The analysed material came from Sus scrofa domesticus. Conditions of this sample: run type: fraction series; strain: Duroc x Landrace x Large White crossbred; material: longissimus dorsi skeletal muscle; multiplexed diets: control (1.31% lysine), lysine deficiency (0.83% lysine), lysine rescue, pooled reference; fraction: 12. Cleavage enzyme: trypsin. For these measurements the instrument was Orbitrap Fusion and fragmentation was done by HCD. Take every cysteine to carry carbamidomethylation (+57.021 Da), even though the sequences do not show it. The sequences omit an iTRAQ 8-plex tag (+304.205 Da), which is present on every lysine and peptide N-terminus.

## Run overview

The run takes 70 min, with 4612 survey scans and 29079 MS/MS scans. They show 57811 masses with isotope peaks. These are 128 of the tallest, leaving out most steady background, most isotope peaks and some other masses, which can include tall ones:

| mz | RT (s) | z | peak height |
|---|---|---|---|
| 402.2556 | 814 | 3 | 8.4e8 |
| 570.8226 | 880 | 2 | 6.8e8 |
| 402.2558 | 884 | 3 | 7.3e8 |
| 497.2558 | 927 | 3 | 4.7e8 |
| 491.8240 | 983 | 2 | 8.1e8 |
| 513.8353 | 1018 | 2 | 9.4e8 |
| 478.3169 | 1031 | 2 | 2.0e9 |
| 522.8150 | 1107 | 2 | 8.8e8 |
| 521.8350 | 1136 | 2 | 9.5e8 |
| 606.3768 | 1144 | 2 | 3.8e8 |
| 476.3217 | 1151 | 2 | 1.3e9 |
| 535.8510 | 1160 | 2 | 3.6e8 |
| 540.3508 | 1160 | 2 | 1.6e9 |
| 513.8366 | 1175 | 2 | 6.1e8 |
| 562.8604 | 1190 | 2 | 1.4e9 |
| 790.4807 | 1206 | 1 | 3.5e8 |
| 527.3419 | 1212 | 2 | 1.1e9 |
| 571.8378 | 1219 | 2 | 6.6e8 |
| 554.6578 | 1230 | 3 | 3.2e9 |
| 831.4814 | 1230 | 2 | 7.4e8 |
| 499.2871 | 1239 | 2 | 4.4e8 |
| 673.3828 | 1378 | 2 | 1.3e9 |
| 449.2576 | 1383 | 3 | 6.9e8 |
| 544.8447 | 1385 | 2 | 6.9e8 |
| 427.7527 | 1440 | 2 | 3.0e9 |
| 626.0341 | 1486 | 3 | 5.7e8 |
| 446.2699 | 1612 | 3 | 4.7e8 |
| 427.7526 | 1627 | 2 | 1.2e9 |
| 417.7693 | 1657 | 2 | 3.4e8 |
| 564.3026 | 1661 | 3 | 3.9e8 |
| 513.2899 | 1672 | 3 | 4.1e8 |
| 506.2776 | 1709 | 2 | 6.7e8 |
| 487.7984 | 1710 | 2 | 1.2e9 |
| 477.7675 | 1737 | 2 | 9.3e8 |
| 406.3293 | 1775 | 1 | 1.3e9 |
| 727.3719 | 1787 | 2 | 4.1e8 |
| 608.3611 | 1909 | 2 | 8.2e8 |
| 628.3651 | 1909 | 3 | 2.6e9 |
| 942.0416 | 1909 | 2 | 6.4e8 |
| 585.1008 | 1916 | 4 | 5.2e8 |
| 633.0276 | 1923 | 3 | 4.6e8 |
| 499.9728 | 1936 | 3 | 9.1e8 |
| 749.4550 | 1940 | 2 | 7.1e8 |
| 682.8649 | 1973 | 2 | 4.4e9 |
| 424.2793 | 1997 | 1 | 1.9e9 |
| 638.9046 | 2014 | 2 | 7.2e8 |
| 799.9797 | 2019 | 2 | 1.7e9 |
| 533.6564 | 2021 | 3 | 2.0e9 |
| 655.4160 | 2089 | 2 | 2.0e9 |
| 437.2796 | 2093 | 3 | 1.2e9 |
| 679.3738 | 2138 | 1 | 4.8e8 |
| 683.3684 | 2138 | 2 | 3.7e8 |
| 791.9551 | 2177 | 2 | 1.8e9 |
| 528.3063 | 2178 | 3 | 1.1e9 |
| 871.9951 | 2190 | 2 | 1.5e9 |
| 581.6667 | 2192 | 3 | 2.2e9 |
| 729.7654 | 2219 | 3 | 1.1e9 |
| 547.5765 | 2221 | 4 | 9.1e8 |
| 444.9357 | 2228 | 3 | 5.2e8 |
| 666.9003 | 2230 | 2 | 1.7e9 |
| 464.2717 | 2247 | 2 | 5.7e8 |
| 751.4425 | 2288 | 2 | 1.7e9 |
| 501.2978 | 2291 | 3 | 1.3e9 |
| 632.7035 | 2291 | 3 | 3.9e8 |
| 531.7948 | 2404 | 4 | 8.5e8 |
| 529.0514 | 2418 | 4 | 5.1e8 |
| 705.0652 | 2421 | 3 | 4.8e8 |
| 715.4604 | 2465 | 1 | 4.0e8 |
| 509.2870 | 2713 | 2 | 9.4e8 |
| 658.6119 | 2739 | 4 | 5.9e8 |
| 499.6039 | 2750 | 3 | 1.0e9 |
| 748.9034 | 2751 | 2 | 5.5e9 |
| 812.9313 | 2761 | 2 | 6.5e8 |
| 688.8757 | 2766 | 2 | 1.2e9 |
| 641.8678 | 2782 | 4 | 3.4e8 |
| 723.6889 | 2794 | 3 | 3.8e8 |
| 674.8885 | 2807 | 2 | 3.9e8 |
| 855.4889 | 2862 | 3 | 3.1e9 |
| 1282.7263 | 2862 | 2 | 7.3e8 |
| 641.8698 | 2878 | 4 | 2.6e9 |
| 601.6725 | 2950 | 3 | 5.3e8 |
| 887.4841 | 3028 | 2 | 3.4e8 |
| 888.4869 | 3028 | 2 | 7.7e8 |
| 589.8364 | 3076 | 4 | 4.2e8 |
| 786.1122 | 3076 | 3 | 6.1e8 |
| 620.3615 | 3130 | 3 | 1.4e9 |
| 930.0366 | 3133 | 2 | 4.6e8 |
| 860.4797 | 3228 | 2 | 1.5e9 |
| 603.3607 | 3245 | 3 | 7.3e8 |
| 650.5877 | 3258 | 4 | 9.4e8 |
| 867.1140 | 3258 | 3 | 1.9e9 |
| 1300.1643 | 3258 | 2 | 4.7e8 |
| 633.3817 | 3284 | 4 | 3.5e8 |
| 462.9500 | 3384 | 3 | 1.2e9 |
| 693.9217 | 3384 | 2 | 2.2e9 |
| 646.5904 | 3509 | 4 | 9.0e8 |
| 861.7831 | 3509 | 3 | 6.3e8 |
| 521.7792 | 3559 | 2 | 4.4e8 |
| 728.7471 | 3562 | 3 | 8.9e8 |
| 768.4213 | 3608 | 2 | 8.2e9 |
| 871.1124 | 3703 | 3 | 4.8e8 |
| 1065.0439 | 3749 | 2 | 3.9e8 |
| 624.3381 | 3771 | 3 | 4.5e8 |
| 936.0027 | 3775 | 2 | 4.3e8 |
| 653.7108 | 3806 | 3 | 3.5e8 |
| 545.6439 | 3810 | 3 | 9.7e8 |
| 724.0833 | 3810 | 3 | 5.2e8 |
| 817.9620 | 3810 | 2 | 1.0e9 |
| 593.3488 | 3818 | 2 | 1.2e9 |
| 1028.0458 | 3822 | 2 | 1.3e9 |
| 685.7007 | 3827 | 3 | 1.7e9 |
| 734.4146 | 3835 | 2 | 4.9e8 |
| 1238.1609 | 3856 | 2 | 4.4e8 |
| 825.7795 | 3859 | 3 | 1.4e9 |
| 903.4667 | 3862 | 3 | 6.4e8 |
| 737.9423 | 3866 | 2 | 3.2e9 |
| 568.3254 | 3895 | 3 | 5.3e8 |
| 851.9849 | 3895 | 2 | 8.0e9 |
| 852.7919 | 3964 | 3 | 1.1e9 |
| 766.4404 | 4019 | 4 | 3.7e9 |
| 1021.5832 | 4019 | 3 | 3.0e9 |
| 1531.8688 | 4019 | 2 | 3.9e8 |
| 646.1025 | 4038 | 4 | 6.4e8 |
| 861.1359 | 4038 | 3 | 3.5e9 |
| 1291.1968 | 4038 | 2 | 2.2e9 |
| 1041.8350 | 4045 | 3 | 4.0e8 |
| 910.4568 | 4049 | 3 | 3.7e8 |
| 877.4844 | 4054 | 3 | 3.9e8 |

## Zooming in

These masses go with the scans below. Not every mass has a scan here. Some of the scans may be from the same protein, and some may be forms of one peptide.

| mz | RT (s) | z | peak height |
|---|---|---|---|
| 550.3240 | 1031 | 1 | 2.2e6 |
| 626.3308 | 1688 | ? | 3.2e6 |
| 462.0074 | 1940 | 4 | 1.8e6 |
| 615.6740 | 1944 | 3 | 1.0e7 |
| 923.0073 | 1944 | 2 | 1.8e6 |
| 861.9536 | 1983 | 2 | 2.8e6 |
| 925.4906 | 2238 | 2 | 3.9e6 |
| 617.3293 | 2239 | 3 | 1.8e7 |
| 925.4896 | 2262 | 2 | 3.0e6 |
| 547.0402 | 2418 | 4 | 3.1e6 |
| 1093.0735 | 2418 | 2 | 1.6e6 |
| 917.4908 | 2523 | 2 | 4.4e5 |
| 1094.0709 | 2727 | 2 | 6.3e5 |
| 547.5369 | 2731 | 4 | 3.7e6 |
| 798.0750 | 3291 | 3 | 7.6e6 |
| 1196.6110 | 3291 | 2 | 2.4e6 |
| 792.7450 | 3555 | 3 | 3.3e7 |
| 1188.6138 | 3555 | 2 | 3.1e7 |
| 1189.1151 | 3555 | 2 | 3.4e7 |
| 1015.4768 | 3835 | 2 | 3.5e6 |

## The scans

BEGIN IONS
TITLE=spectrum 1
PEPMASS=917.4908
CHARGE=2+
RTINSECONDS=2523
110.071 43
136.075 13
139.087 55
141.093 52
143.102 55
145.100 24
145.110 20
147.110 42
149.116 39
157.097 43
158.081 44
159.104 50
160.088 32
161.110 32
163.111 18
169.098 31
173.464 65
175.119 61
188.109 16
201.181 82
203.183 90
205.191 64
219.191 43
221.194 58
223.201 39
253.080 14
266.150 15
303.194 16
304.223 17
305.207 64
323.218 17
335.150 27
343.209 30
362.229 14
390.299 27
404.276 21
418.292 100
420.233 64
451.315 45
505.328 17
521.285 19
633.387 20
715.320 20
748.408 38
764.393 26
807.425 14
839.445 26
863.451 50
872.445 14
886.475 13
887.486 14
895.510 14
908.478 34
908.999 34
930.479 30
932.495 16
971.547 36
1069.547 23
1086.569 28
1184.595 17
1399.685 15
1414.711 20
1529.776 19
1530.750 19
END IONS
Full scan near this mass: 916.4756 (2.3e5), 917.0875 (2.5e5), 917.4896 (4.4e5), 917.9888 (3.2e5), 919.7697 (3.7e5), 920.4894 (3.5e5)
Putative peptide: LSQDDLEMVRPAR
Conf.: secure
Source protein: Titin (A0A480SN35)
Explained peaks: 175.119 -> y1, 343.209 -> y3, 390.299 -> a1, 418.292 -> b1, 505.328 -> b2, 633.387 -> b3, 748.408 -> b4, 863.451 -> b5, 908.478 -> p-18(2+), 971.547 -> y8, 1069.547 -> y9-17, 1086.569 -> y9

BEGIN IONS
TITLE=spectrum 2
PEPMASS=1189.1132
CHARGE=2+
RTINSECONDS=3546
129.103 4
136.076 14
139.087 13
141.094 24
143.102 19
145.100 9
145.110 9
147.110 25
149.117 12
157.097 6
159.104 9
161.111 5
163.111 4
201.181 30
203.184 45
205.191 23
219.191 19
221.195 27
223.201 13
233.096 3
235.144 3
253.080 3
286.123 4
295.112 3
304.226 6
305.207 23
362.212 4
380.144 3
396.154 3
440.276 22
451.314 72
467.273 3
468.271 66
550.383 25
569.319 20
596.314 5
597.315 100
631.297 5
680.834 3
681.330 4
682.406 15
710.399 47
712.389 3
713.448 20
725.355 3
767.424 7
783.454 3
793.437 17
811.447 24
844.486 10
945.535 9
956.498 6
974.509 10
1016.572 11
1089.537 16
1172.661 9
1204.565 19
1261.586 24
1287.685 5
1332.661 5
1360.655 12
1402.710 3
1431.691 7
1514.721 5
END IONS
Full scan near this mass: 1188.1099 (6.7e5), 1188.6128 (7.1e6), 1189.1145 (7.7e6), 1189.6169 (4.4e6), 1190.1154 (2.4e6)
Putative peptide: YEITYDDGVATMYVK isolated at M+1
Conf.: secure
Source protein: Titin (A0A480SN35)
Explained peaks: 129.103 -> int. GV-28, 136.076 -> imm(Y), 157.097 -> int. GV, 233.096 -> int. TM, 295.112 -> int. MY, 380.144 -> int. TYD, 440.276 -> a1, 451.314 -> y1, 468.271 -> b1, 550.383 -> y2, 569.319 -> a2, 597.315 -> b2, 682.406 -> a3, 710.399 -> b3, 713.448 -> y3, 783.454 -> a4, 793.437 -> b4-18, 811.447 -> b4, 844.486 -> y4, 945.535 -> y5, 956.498 -> b5-18, 974.509 -> b5, 1016.572 -> y6, 1089.537 -> b6, 1172.661 -> y8, 1204.565 -> b7, 1261.586 -> b8, 1287.685 -> y9, 1332.661 -> a9, 1360.655 -> b9, 1402.710 -> y10, 1431.691 -> b10, 1514.721 -> b11-18

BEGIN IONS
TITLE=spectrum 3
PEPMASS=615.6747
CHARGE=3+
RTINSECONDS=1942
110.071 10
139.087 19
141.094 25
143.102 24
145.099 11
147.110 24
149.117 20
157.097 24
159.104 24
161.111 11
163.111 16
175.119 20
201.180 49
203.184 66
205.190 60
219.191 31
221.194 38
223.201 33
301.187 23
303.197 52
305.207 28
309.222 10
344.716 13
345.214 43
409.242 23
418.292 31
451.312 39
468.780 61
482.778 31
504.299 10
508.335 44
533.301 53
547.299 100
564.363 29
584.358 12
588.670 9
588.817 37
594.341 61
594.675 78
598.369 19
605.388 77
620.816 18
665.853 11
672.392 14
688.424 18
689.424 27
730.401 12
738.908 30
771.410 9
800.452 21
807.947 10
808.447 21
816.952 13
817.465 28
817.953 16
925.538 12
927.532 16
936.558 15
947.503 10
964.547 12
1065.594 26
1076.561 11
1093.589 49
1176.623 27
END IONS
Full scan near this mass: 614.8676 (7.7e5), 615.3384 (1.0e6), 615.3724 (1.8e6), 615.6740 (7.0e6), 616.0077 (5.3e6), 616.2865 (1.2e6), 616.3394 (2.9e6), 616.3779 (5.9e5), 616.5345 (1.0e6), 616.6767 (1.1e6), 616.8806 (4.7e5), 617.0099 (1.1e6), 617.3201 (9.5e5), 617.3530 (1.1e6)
Putative peptide: IRDQFEM(ox)PGK
Conf.: secure
Source protein: Titin (A0A480SN35)
Explained peaks: 303.197 -> y3(2+), 345.214 -> b3(2+), 409.242 -> b4(2+), 418.292 -> b1, 451.312 -> y1, 482.778 -> b5(2+), 508.335 -> y2, 547.299 -> b6(2+), 594.341 -> p-64(3+), 594.675 -> p-64(3+)+i, 605.388 -> y3, 620.816 -> b7(2+), 672.392 -> b3-17, 688.424 -> y4-64, 689.424 -> b3, 800.452 -> b4-17, 817.465 -> b4, 964.547 -> b5, 1065.594 -> a6, 1076.561 -> b6-17, 1093.589 -> b6, 1176.623 -> b7-64

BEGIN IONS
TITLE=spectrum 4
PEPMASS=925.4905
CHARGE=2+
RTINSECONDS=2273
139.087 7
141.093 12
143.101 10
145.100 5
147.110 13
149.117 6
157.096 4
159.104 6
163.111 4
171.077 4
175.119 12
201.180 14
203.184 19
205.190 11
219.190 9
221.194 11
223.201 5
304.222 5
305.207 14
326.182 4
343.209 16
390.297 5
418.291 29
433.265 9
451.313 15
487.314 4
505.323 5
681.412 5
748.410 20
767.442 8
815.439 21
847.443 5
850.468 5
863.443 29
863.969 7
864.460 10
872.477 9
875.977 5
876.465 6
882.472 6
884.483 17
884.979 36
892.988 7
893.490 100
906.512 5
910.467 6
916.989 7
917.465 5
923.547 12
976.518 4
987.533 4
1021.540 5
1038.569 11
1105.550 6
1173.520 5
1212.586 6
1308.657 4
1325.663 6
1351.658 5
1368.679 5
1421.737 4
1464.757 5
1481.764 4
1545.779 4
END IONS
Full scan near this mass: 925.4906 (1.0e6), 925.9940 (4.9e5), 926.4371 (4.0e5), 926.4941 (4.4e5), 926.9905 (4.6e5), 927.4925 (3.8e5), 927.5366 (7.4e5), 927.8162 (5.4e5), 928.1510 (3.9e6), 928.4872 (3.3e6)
Against scan 1, the neutral mass is about 16.00 Da heavier. Recurring here: scan 1's b1, b2, b4, b5, y1 and y3. Moved by the same mass: that scan's y8 to 987.533.
Putative peptide: LSQDDLEM(ox)VRPAR
Conf.: secure
Source protein: Titin (A0A480SN35)
Explained peaks: 175.119 -> y1, 326.182 -> y3-17, 343.209 -> y3, 390.297 -> a1, 418.291 -> b1, 487.314 -> b2-18, 505.323 -> b2, 681.412 -> y6-64, 748.410 -> b4, 863.443 -> b5, 893.490 -> p-64(2+), 916.989 -> p-17(2+), 976.518 -> b6, 987.533 -> y8, 1105.550 -> b7, 1351.658 -> b9, 1368.679 -> y12-64

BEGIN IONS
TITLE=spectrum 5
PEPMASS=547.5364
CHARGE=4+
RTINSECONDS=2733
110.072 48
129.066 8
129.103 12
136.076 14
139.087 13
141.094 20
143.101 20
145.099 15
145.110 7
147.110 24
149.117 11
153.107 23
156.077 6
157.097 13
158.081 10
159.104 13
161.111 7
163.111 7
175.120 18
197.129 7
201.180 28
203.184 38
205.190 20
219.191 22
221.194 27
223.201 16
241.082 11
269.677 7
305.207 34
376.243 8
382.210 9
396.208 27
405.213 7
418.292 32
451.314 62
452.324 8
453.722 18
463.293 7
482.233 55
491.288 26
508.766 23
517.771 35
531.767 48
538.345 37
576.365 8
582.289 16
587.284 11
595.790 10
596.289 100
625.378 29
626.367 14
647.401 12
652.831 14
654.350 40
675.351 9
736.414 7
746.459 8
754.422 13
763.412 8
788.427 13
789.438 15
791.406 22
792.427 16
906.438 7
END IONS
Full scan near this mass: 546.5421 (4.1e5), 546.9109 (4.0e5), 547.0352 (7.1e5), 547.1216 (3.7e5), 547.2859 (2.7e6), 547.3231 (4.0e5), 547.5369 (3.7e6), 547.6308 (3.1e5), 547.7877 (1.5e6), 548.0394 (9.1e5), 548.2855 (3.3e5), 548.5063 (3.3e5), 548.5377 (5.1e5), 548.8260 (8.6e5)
Putative peptide: WYHN(deam)GVELQESSK isolated at M+1
Conf.: probable
Source protein: Titin (A0A480SN35)
Explained peaks: 110.072 -> imm(H), 129.103 -> int. GV-28, 136.076 -> imm(Y), 157.097 -> int. GV, 269.677 -> y2(2+), 396.208 -> b3(2+), 451.314 -> y1, 453.722 -> b4(2+), 463.293 -> a1, 482.233 -> b5(2+), 491.288 -> b1, 531.767 -> b6(2+), 538.345 -> y2, 587.284 -> b7-18(2+), 596.289 -> b7(2+), 625.378 -> y3, 652.831 -> b8(2+), 654.350 -> b2, 736.414 -> y4-18, 754.422 -> y4, 763.412 -> a3, 791.406 -> b3, 906.438 -> b4

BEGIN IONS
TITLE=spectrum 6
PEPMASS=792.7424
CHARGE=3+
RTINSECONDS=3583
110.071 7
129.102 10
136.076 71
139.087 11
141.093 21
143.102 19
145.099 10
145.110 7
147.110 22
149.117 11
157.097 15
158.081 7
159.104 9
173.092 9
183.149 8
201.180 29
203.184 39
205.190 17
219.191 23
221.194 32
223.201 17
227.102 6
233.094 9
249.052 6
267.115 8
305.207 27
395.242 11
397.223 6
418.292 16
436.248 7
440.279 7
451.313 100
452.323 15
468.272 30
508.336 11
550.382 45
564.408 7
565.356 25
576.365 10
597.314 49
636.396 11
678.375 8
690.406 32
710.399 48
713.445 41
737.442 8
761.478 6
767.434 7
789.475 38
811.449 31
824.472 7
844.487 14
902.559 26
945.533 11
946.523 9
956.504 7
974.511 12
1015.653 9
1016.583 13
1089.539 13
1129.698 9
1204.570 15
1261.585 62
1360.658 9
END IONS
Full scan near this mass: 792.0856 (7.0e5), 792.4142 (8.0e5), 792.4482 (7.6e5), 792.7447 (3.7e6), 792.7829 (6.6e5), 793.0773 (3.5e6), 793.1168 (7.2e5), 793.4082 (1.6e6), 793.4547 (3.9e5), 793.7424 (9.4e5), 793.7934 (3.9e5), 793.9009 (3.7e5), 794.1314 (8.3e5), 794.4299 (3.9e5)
Putative peptide: YEITYDDGVATMYVK
Conf.: secure
Source protein: Titin (A0A480SN35)
Explained peaks: 129.102 -> int. GV-28, 136.076 -> imm(Y), 157.097 -> int. GV, 173.092 -> int. AT, 233.094 -> int. TM, 440.279 -> a1, 451.313 -> y1, 468.272 -> b1, 550.382 -> y2, 597.314 -> b2, 710.399 -> b3, 713.445 -> y3, 811.449 -> b4, 844.487 -> y4, 945.533 -> y5, 956.504 -> b5-18, 974.511 -> b5, 1016.583 -> y6, 1089.539 -> b6, 1204.570 -> b7, 1261.585 -> b8, 1360.658 -> b9

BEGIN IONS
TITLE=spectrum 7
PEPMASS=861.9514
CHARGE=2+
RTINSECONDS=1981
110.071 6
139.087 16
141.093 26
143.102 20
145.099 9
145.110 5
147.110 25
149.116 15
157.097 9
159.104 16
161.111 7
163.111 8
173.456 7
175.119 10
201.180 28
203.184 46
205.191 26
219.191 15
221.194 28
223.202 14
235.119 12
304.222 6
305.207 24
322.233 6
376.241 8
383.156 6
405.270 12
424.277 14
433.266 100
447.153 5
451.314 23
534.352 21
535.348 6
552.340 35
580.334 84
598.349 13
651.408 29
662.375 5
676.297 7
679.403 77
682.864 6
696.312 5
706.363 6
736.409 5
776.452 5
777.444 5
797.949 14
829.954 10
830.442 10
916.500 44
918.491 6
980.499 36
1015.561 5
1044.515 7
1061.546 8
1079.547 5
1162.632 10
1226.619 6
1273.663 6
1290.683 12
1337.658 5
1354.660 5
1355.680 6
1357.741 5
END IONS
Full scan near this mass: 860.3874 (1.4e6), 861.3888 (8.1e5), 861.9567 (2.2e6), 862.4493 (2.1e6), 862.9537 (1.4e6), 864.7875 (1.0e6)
Putative peptide: QFVPM(ox)SDM(ox)K
Conf.: secure
Source protein: Titin (A0A480SN35)
Explained peaks: 405.270 -> a1, 433.266 -> b1, 447.153 -> int. PM(ox)SD, 451.314 -> y1, 534.352 -> y2-64, 552.340 -> a2, 580.334 -> b2, 598.349 -> y2, 651.408 -> a3, 662.375 -> b3-17, 679.403 -> b3, 736.409 -> y4-64, 776.452 -> b4, 980.499 -> y6-64, 1061.546 -> b7-64

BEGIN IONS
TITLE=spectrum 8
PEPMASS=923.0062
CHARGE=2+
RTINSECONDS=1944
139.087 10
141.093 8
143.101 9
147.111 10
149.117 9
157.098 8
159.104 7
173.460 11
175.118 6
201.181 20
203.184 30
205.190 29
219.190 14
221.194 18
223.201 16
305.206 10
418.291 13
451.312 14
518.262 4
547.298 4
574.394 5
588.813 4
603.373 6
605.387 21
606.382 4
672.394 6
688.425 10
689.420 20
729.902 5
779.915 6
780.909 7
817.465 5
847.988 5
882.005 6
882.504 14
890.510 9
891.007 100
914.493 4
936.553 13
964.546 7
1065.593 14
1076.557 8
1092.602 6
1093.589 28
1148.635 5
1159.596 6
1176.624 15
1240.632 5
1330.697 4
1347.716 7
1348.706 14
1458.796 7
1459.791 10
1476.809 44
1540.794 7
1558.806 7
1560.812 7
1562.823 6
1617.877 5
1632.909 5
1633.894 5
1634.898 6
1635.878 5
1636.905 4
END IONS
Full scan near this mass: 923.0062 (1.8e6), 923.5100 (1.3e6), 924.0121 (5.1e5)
The same neutral mass as scan 3, in a different charge state and at about the same time. Recurring here: scan 3's b1, b3, b5, b6, b6(2+), y1 and y3.
Putative peptide: IRDQFEM(ox)PGK
Conf.: secure
Source protein: Titin (A0A480SN35)
Explained peaks: 418.291 -> b1, 451.312 -> y1, 547.298 -> b6(2+), 574.394 -> b2, 605.387 -> y3, 672.394 -> b3-17, 688.425 -> y4-64, 689.420 -> b3, 817.465 -> y5-64, 891.007 -> p-64(2+), 914.493 -> p-17(2+), 936.553 -> a5, 964.546 -> b5, 1065.593 -> a6, 1076.557 -> b6-17, 1093.589 -> b6, 1176.624 -> b7-64, 1240.632 -> b7, 1330.697 -> b9-64

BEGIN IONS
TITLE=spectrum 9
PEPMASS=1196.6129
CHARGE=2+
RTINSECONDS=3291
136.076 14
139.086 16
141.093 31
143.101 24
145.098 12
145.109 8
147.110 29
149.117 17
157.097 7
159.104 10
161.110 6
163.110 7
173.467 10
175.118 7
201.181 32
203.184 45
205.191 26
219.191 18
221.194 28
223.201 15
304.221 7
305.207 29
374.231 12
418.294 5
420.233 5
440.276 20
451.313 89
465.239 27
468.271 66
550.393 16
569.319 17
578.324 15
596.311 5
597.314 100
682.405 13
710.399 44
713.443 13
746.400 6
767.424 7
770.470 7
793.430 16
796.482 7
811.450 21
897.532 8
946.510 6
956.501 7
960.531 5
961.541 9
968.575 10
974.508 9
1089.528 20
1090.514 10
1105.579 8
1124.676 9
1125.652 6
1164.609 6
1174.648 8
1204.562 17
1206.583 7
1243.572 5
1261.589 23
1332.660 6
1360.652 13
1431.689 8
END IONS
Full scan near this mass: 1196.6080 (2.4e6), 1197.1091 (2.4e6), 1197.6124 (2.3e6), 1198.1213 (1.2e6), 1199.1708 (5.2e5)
Relative to scan 6, this peptide measures about 16.01 Da heavier. Recurring here: that scan's b5, b6, b7, b8, b9, y1, y2 and y3. Moved by the same mass: that scan's y5 to 961.541.
Putative peptide: YEITYDDGVATM(ox)YVK
Conf.: secure
Source protein: Titin (A0A480SN35)
Explained peaks: 136.076 -> imm(Y), 157.097 -> int. GV, 440.276 -> a1, 451.313 -> y1, 468.271 -> b1, 550.393 -> y2, 569.319 -> a2, 597.314 -> b2, 682.405 -> a3, 710.399 -> b3, 713.443 -> y3, 793.430 -> b4-18, 796.482 -> y4-64, 811.450 -> b4, 897.532 -> y5-64, 946.510 -> a5, 956.501 -> b5-18, 961.541 -> y5, 974.508 -> b5, 1089.528 -> b6, 1164.609 -> p-64(2+), 1204.562 -> b7, 1243.572 -> b8-18, 1261.589 -> b8, 1332.660 -> a9, 1360.652 -> b9, 1431.689 -> b10

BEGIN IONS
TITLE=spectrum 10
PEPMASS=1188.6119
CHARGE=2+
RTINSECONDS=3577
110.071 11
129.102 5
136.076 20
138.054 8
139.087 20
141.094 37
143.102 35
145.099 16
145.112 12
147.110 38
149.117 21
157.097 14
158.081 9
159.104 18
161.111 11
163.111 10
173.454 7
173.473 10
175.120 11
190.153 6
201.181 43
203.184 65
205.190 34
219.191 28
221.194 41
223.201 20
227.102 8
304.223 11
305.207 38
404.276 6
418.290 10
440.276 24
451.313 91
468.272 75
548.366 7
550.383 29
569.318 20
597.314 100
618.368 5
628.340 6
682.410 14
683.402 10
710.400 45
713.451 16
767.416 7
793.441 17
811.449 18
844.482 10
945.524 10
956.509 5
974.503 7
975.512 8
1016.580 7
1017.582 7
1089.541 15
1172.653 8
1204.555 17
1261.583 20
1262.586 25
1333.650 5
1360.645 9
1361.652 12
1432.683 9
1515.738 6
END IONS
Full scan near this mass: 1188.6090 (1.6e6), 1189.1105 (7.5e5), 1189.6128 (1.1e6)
Same neutral mass as scan 6, at another charge and at about the same time. Recurring here: that scan's b8, b9, y1, y2, y3, y4, y5 and y6.
Putative peptide: YEITYDDGVATMYVK
Conf.: secure
Source protein: Titin (A0A480SN35)
Explained peaks: 129.102 -> int. GV-28, 136.076 -> imm(Y), 157.097 -> int. GV, 440.276 -> a1, 451.313 -> y1, 468.272 -> b1, 550.383 -> y2, 569.318 -> a2, 597.314 -> b2, 682.410 -> a3, 710.400 -> b3, 713.451 -> y3, 793.441 -> b4-18, 811.449 -> b4, 844.482 -> y4, 945.524 -> y5, 956.509 -> b5-18, 974.503 -> b5, 975.512 -> b5+i, 1016.580 -> y6, 1017.582 -> y6+i, 1089.541 -> b6, 1172.653 -> y8, 1204.555 -> b7, 1261.583 -> b8, 1262.586 -> b8+i, 1360.645 -> b9, 1361.652 -> b9+i

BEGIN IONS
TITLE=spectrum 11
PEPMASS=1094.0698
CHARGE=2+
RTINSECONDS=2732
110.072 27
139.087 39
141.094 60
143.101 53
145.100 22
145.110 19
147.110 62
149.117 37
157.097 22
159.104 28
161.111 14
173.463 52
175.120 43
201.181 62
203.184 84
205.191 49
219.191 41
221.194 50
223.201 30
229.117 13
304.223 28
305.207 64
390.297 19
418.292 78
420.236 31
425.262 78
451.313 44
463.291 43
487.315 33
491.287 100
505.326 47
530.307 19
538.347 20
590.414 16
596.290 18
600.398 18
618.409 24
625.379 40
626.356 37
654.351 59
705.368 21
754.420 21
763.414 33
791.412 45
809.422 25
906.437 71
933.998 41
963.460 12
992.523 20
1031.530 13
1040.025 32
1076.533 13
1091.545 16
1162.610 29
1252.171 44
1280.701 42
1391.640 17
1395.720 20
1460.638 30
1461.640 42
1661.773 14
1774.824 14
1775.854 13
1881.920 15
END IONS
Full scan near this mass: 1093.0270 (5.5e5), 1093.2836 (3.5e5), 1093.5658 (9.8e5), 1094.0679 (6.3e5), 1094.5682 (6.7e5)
Putative peptide: WYHN(deam)GVELQESSK isolated at M+1
Conf.: probable
Source protein: Titin (A0A480SN35)
Explained peaks: 110.072 -> imm(H), 451.313 -> y1, 463.291 -> a1, 491.287 -> b1, 538.347 -> y2, 596.290 -> b7(2+), 625.379 -> y3, 626.356 -> a2, 654.351 -> b2, 754.420 -> y4, 763.414 -> a3, 791.412 -> b3, 906.437 -> b4, 963.460 -> b5, 1280.701 -> y9, 1395.720 -> y10

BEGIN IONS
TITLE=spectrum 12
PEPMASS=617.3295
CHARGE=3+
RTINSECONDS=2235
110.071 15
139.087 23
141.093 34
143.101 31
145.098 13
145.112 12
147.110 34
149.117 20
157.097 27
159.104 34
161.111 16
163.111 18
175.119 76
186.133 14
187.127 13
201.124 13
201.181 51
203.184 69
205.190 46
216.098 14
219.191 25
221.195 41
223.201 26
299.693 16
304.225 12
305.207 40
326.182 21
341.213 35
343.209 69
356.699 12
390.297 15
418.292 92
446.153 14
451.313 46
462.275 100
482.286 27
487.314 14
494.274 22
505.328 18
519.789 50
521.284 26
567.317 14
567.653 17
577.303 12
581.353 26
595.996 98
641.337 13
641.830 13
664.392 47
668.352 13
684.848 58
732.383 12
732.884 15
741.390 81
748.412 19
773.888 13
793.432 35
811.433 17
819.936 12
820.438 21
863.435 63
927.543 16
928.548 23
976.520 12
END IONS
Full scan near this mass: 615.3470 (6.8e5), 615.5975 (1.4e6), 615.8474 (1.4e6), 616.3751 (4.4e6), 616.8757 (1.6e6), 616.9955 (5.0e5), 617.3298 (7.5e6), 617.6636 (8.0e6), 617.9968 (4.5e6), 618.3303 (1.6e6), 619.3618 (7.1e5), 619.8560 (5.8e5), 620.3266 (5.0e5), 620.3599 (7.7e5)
Same neutral mass as scan 4, at another charge. Shared peaks include that scan's b1, b2, b4, b5, b6, y1 and y3.
Putative peptide: LSQDDLEM(ox)VRPAR
Conf.: secure
Source protein: Titin (A0A480SN35)
Explained peaks: 175.119 -> y1, 299.693 -> y5(2+), 326.182 -> y3-17, 343.209 -> y3, 390.297 -> a1, 418.292 -> b1, 446.153 -> int. SQDD, 462.275 -> y8-64(2+), 482.286 -> y4-17, 487.314 -> b2-18, 494.274 -> y8(2+), 505.328 -> b2, 581.353 -> y5-17, 595.996 -> p-64(3+), 748.412 -> b4, 863.435 -> b5, 976.520 -> b6

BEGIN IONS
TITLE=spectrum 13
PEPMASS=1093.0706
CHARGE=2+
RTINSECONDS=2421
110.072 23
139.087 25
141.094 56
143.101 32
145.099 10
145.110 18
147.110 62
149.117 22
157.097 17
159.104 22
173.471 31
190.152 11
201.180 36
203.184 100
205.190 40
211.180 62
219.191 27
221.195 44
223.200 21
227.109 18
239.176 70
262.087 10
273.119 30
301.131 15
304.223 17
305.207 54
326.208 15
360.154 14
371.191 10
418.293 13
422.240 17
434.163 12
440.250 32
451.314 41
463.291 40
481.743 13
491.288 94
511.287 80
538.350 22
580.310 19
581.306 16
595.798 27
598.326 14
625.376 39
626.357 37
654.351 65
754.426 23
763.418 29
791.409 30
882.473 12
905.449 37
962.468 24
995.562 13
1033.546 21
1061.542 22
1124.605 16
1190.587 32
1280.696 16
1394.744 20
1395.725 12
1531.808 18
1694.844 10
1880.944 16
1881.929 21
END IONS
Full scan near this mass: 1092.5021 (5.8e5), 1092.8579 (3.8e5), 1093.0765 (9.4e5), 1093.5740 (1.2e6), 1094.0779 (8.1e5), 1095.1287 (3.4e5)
Putative peptide: WYHNGVELQESSK
Conf.: secure
Source protein: Titin (A0A480SN35)
Explained peaks: 110.072 -> imm(H), 371.191 -> int. ELQ, 451.314 -> y1, 463.291 -> a1, 491.288 -> b1, 538.350 -> y2, 595.798 -> b7(2+), 625.376 -> y3, 626.357 -> a2, 654.351 -> b2, 754.426 -> y4, 763.418 -> a3, 791.409 -> b3, 882.473 -> y5, 905.449 -> b4, 962.468 -> b5, 995.562 -> y6, 1033.546 -> a6, 1061.542 -> b6, 1124.605 -> y7, 1190.587 -> b7, 1280.696 -> y9, 1394.744 -> y10, 1531.808 -> y11, 1694.844 -> y12

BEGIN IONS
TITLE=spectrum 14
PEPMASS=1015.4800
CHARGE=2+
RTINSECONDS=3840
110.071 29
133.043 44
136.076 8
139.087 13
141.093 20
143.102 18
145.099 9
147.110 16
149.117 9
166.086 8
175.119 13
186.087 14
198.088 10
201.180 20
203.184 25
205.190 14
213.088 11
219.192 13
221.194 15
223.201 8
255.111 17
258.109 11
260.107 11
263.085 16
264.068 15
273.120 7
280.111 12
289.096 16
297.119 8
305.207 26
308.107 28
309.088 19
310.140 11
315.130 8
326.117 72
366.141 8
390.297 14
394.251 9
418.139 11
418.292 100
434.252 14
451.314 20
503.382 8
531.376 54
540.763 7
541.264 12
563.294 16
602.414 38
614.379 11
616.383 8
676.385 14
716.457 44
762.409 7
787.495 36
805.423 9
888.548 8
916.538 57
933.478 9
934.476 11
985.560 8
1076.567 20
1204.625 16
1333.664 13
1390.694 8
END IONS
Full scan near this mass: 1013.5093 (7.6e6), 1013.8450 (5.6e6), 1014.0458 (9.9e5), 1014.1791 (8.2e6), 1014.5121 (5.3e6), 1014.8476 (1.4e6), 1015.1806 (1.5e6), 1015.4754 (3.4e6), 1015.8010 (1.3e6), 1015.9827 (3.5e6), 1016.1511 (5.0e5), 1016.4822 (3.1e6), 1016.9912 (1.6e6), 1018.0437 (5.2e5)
Putative peptide: LLANAECQEGQSVCF
Conf.: secure
Source protein: Titin (A0A480SN35)
Explained peaks: 133.043 -> imm(C(cam)), 166.086 -> y1, 186.087 -> int. AN, 258.109 -> int. QE, 260.107 -> int. VC, 273.120 -> int. GQS, 289.096 -> int. CQ, 297.119 -> int. NAE-18, 308.107 -> y2-18, 315.130 -> int. NAE, 326.117 -> y2, 390.297 -> a1, 418.139 -> int. ECQ, 418.292 -> b1, 503.382 -> a2, 531.376 -> b2, 602.414 -> b3, 716.457 -> b4, 787.495 -> b5, 888.548 -> a6, 916.538 -> b6, 1076.567 -> b7, 1204.625 -> b8, 1333.664 -> b9, 1390.694 -> b10

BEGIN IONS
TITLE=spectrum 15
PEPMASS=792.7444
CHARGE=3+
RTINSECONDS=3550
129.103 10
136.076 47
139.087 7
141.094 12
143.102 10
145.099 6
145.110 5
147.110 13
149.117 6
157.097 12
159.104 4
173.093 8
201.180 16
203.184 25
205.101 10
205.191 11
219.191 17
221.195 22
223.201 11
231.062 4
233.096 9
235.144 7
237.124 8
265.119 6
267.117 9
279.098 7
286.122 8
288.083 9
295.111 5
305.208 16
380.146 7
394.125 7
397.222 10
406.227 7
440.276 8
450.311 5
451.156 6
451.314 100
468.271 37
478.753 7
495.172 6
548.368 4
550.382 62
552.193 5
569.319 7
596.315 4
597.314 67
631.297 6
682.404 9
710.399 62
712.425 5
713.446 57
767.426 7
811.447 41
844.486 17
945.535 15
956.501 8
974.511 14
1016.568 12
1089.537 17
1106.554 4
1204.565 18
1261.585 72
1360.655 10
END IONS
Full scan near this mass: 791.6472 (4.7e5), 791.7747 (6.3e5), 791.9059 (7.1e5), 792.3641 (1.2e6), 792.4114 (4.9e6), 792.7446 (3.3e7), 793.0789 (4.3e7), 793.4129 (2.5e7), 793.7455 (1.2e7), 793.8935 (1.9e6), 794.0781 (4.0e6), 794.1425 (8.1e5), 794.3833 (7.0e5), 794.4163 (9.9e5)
The same neutral mass as scan 10, at another charge and at about the same time. The peaks in common include that scan's b8, b9, y1, y2, y3, y4, y5 and y6.
Putative peptide: YEITYDDGVATMYVK
Conf.: secure
Source protein: Titin (A0A480SN35)
Explained peaks: 129.103 -> int. GV-28, 136.076 -> imm(Y), 157.097 -> int. GV, 173.093 -> int. AT, 205.101 -> int. TM-28, 231.062 -> int. DD, 233.096 -> int. TM, 237.124 -> int. TY-28, 265.119 -> int. TY, 267.117 -> int. MY-28, 279.098 -> int. YD, 288.083 -> int. DDG, 295.111 -> int. MY, 380.146 -> int. TYD, 394.125 -> int. YDD, 440.276 -> a1, 451.314 -> y1, 468.271 -> b1, 495.172 -> int. TYDD, 550.382 -> y2, 569.319 -> a2, 597.314 -> b2, 682.404 -> a3, 710.399 -> b3, 713.446 -> y3, 811.447 -> b4, 844.486 -> y4, 945.535 -> y5, 956.501 -> b5-18, 974.511 -> b5, 1016.568 -> y6, 1089.537 -> b6, 1204.565 -> b7, 1261.585 -> b8, 1360.655 -> b9

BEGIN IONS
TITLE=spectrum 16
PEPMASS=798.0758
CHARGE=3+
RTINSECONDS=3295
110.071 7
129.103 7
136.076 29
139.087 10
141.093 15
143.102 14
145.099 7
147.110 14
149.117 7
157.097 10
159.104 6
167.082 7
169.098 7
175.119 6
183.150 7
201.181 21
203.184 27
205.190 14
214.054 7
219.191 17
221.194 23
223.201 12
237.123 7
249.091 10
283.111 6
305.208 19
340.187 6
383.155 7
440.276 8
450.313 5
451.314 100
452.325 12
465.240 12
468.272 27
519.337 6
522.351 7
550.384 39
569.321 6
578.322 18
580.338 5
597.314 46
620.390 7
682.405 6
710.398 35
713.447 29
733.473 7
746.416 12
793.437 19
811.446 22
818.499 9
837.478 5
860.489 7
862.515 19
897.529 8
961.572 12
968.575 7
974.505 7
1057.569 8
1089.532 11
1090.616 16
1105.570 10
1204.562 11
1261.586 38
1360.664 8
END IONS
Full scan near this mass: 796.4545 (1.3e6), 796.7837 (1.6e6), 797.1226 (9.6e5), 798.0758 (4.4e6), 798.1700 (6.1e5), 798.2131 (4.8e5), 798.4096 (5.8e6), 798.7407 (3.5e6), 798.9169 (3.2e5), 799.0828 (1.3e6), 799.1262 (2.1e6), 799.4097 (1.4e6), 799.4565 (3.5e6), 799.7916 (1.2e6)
The same neutral mass as scan 9, at another charge and at about the same time. Shared peaks include scan 9's b5, b6, b7, b8, b9, y1, y2 and y3.
Putative peptide: YEITYDDGVATM(ox)YVK
Conf.: secure
Source protein: Titin (A0A480SN35)
Explained peaks: 129.103 -> int. GV-28, 136.076 -> imm(Y), 157.097 -> int. GV, 249.091 -> int. TM(ox), 440.276 -> a1, 451.314 -> y1, 468.272 -> b1, 550.384 -> y2, 569.321 -> a2, 597.314 -> b2, 682.405 -> a3, 710.398 -> b3, 713.447 -> y3, 793.437 -> b4-18, 811.446 -> b4, 860.489 -> y4, 897.529 -> y5-64, 974.505 -> b5, 1089.532 -> b6, 1204.562 -> b7, 1261.586 -> b8, 1360.664 -> b9

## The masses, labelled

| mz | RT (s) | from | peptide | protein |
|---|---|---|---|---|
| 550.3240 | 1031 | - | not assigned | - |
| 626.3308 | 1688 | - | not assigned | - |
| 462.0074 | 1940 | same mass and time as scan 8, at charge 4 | IRDQFEM(ox)PGK | Titin (A0A480SN35) |
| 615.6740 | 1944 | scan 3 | IRDQFEM(ox)PGK | Titin (A0A480SN35) |
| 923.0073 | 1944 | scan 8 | IRDQFEM(ox)PGK | Titin (A0A480SN35) |
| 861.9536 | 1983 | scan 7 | QFVPM(ox)SDM(ox)K | Titin (A0A480SN35) |
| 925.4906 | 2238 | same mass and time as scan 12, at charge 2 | LSQDDLEM(ox)VRPAR | Titin (A0A480SN35) |
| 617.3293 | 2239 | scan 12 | LSQDDLEM(ox)VRPAR | Titin (A0A480SN35) |
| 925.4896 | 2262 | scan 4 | LSQDDLEM(ox)VRPAR | Titin (A0A480SN35) |
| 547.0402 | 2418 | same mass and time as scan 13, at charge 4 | WYHNGVELQESSK | Titin (A0A480SN35) |
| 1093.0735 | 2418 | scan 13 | WYHNGVELQESSK | Titin (A0A480SN35) |
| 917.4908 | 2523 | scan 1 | LSQDDLEMVRPAR | Titin (A0A480SN35) |
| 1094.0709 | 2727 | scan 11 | WYHN(deam)GVELQESSK isolated at M+1 | Titin (A0A480SN35) |
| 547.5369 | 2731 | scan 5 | WYHN(deam)GVELQESSK isolated at M+1 | Titin (A0A480SN35) |
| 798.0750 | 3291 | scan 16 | YEITYDDGVATM(ox)YVK | Titin (A0A480SN35) |
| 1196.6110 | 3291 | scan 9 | YEITYDDGVATM(ox)YVK | Titin (A0A480SN35) |
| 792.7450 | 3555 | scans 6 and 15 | YEITYDDGVATMYVK | Titin (A0A480SN35) |
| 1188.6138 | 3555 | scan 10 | YEITYDDGVATMYVK | Titin (A0A480SN35) |
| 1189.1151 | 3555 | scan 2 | YEITYDDGVATMYVK isolated at M+1 | Titin (A0A480SN35) |
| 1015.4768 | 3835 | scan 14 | LLANAECQEGQSVCF | Titin (A0A480SN35) |

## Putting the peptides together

- Scans 1, 2, 3, 4, 5, 6, 7, 8, 9, 10, 11, 12, 13, 14, 15 and 16: 6 peptides of Titin (A0A480SN35). These scans cover residues 26390-26404, 26575-26589, 26768-26776, 26781-26790, 26831-26843 and 27182-27194 of its 28113 residues.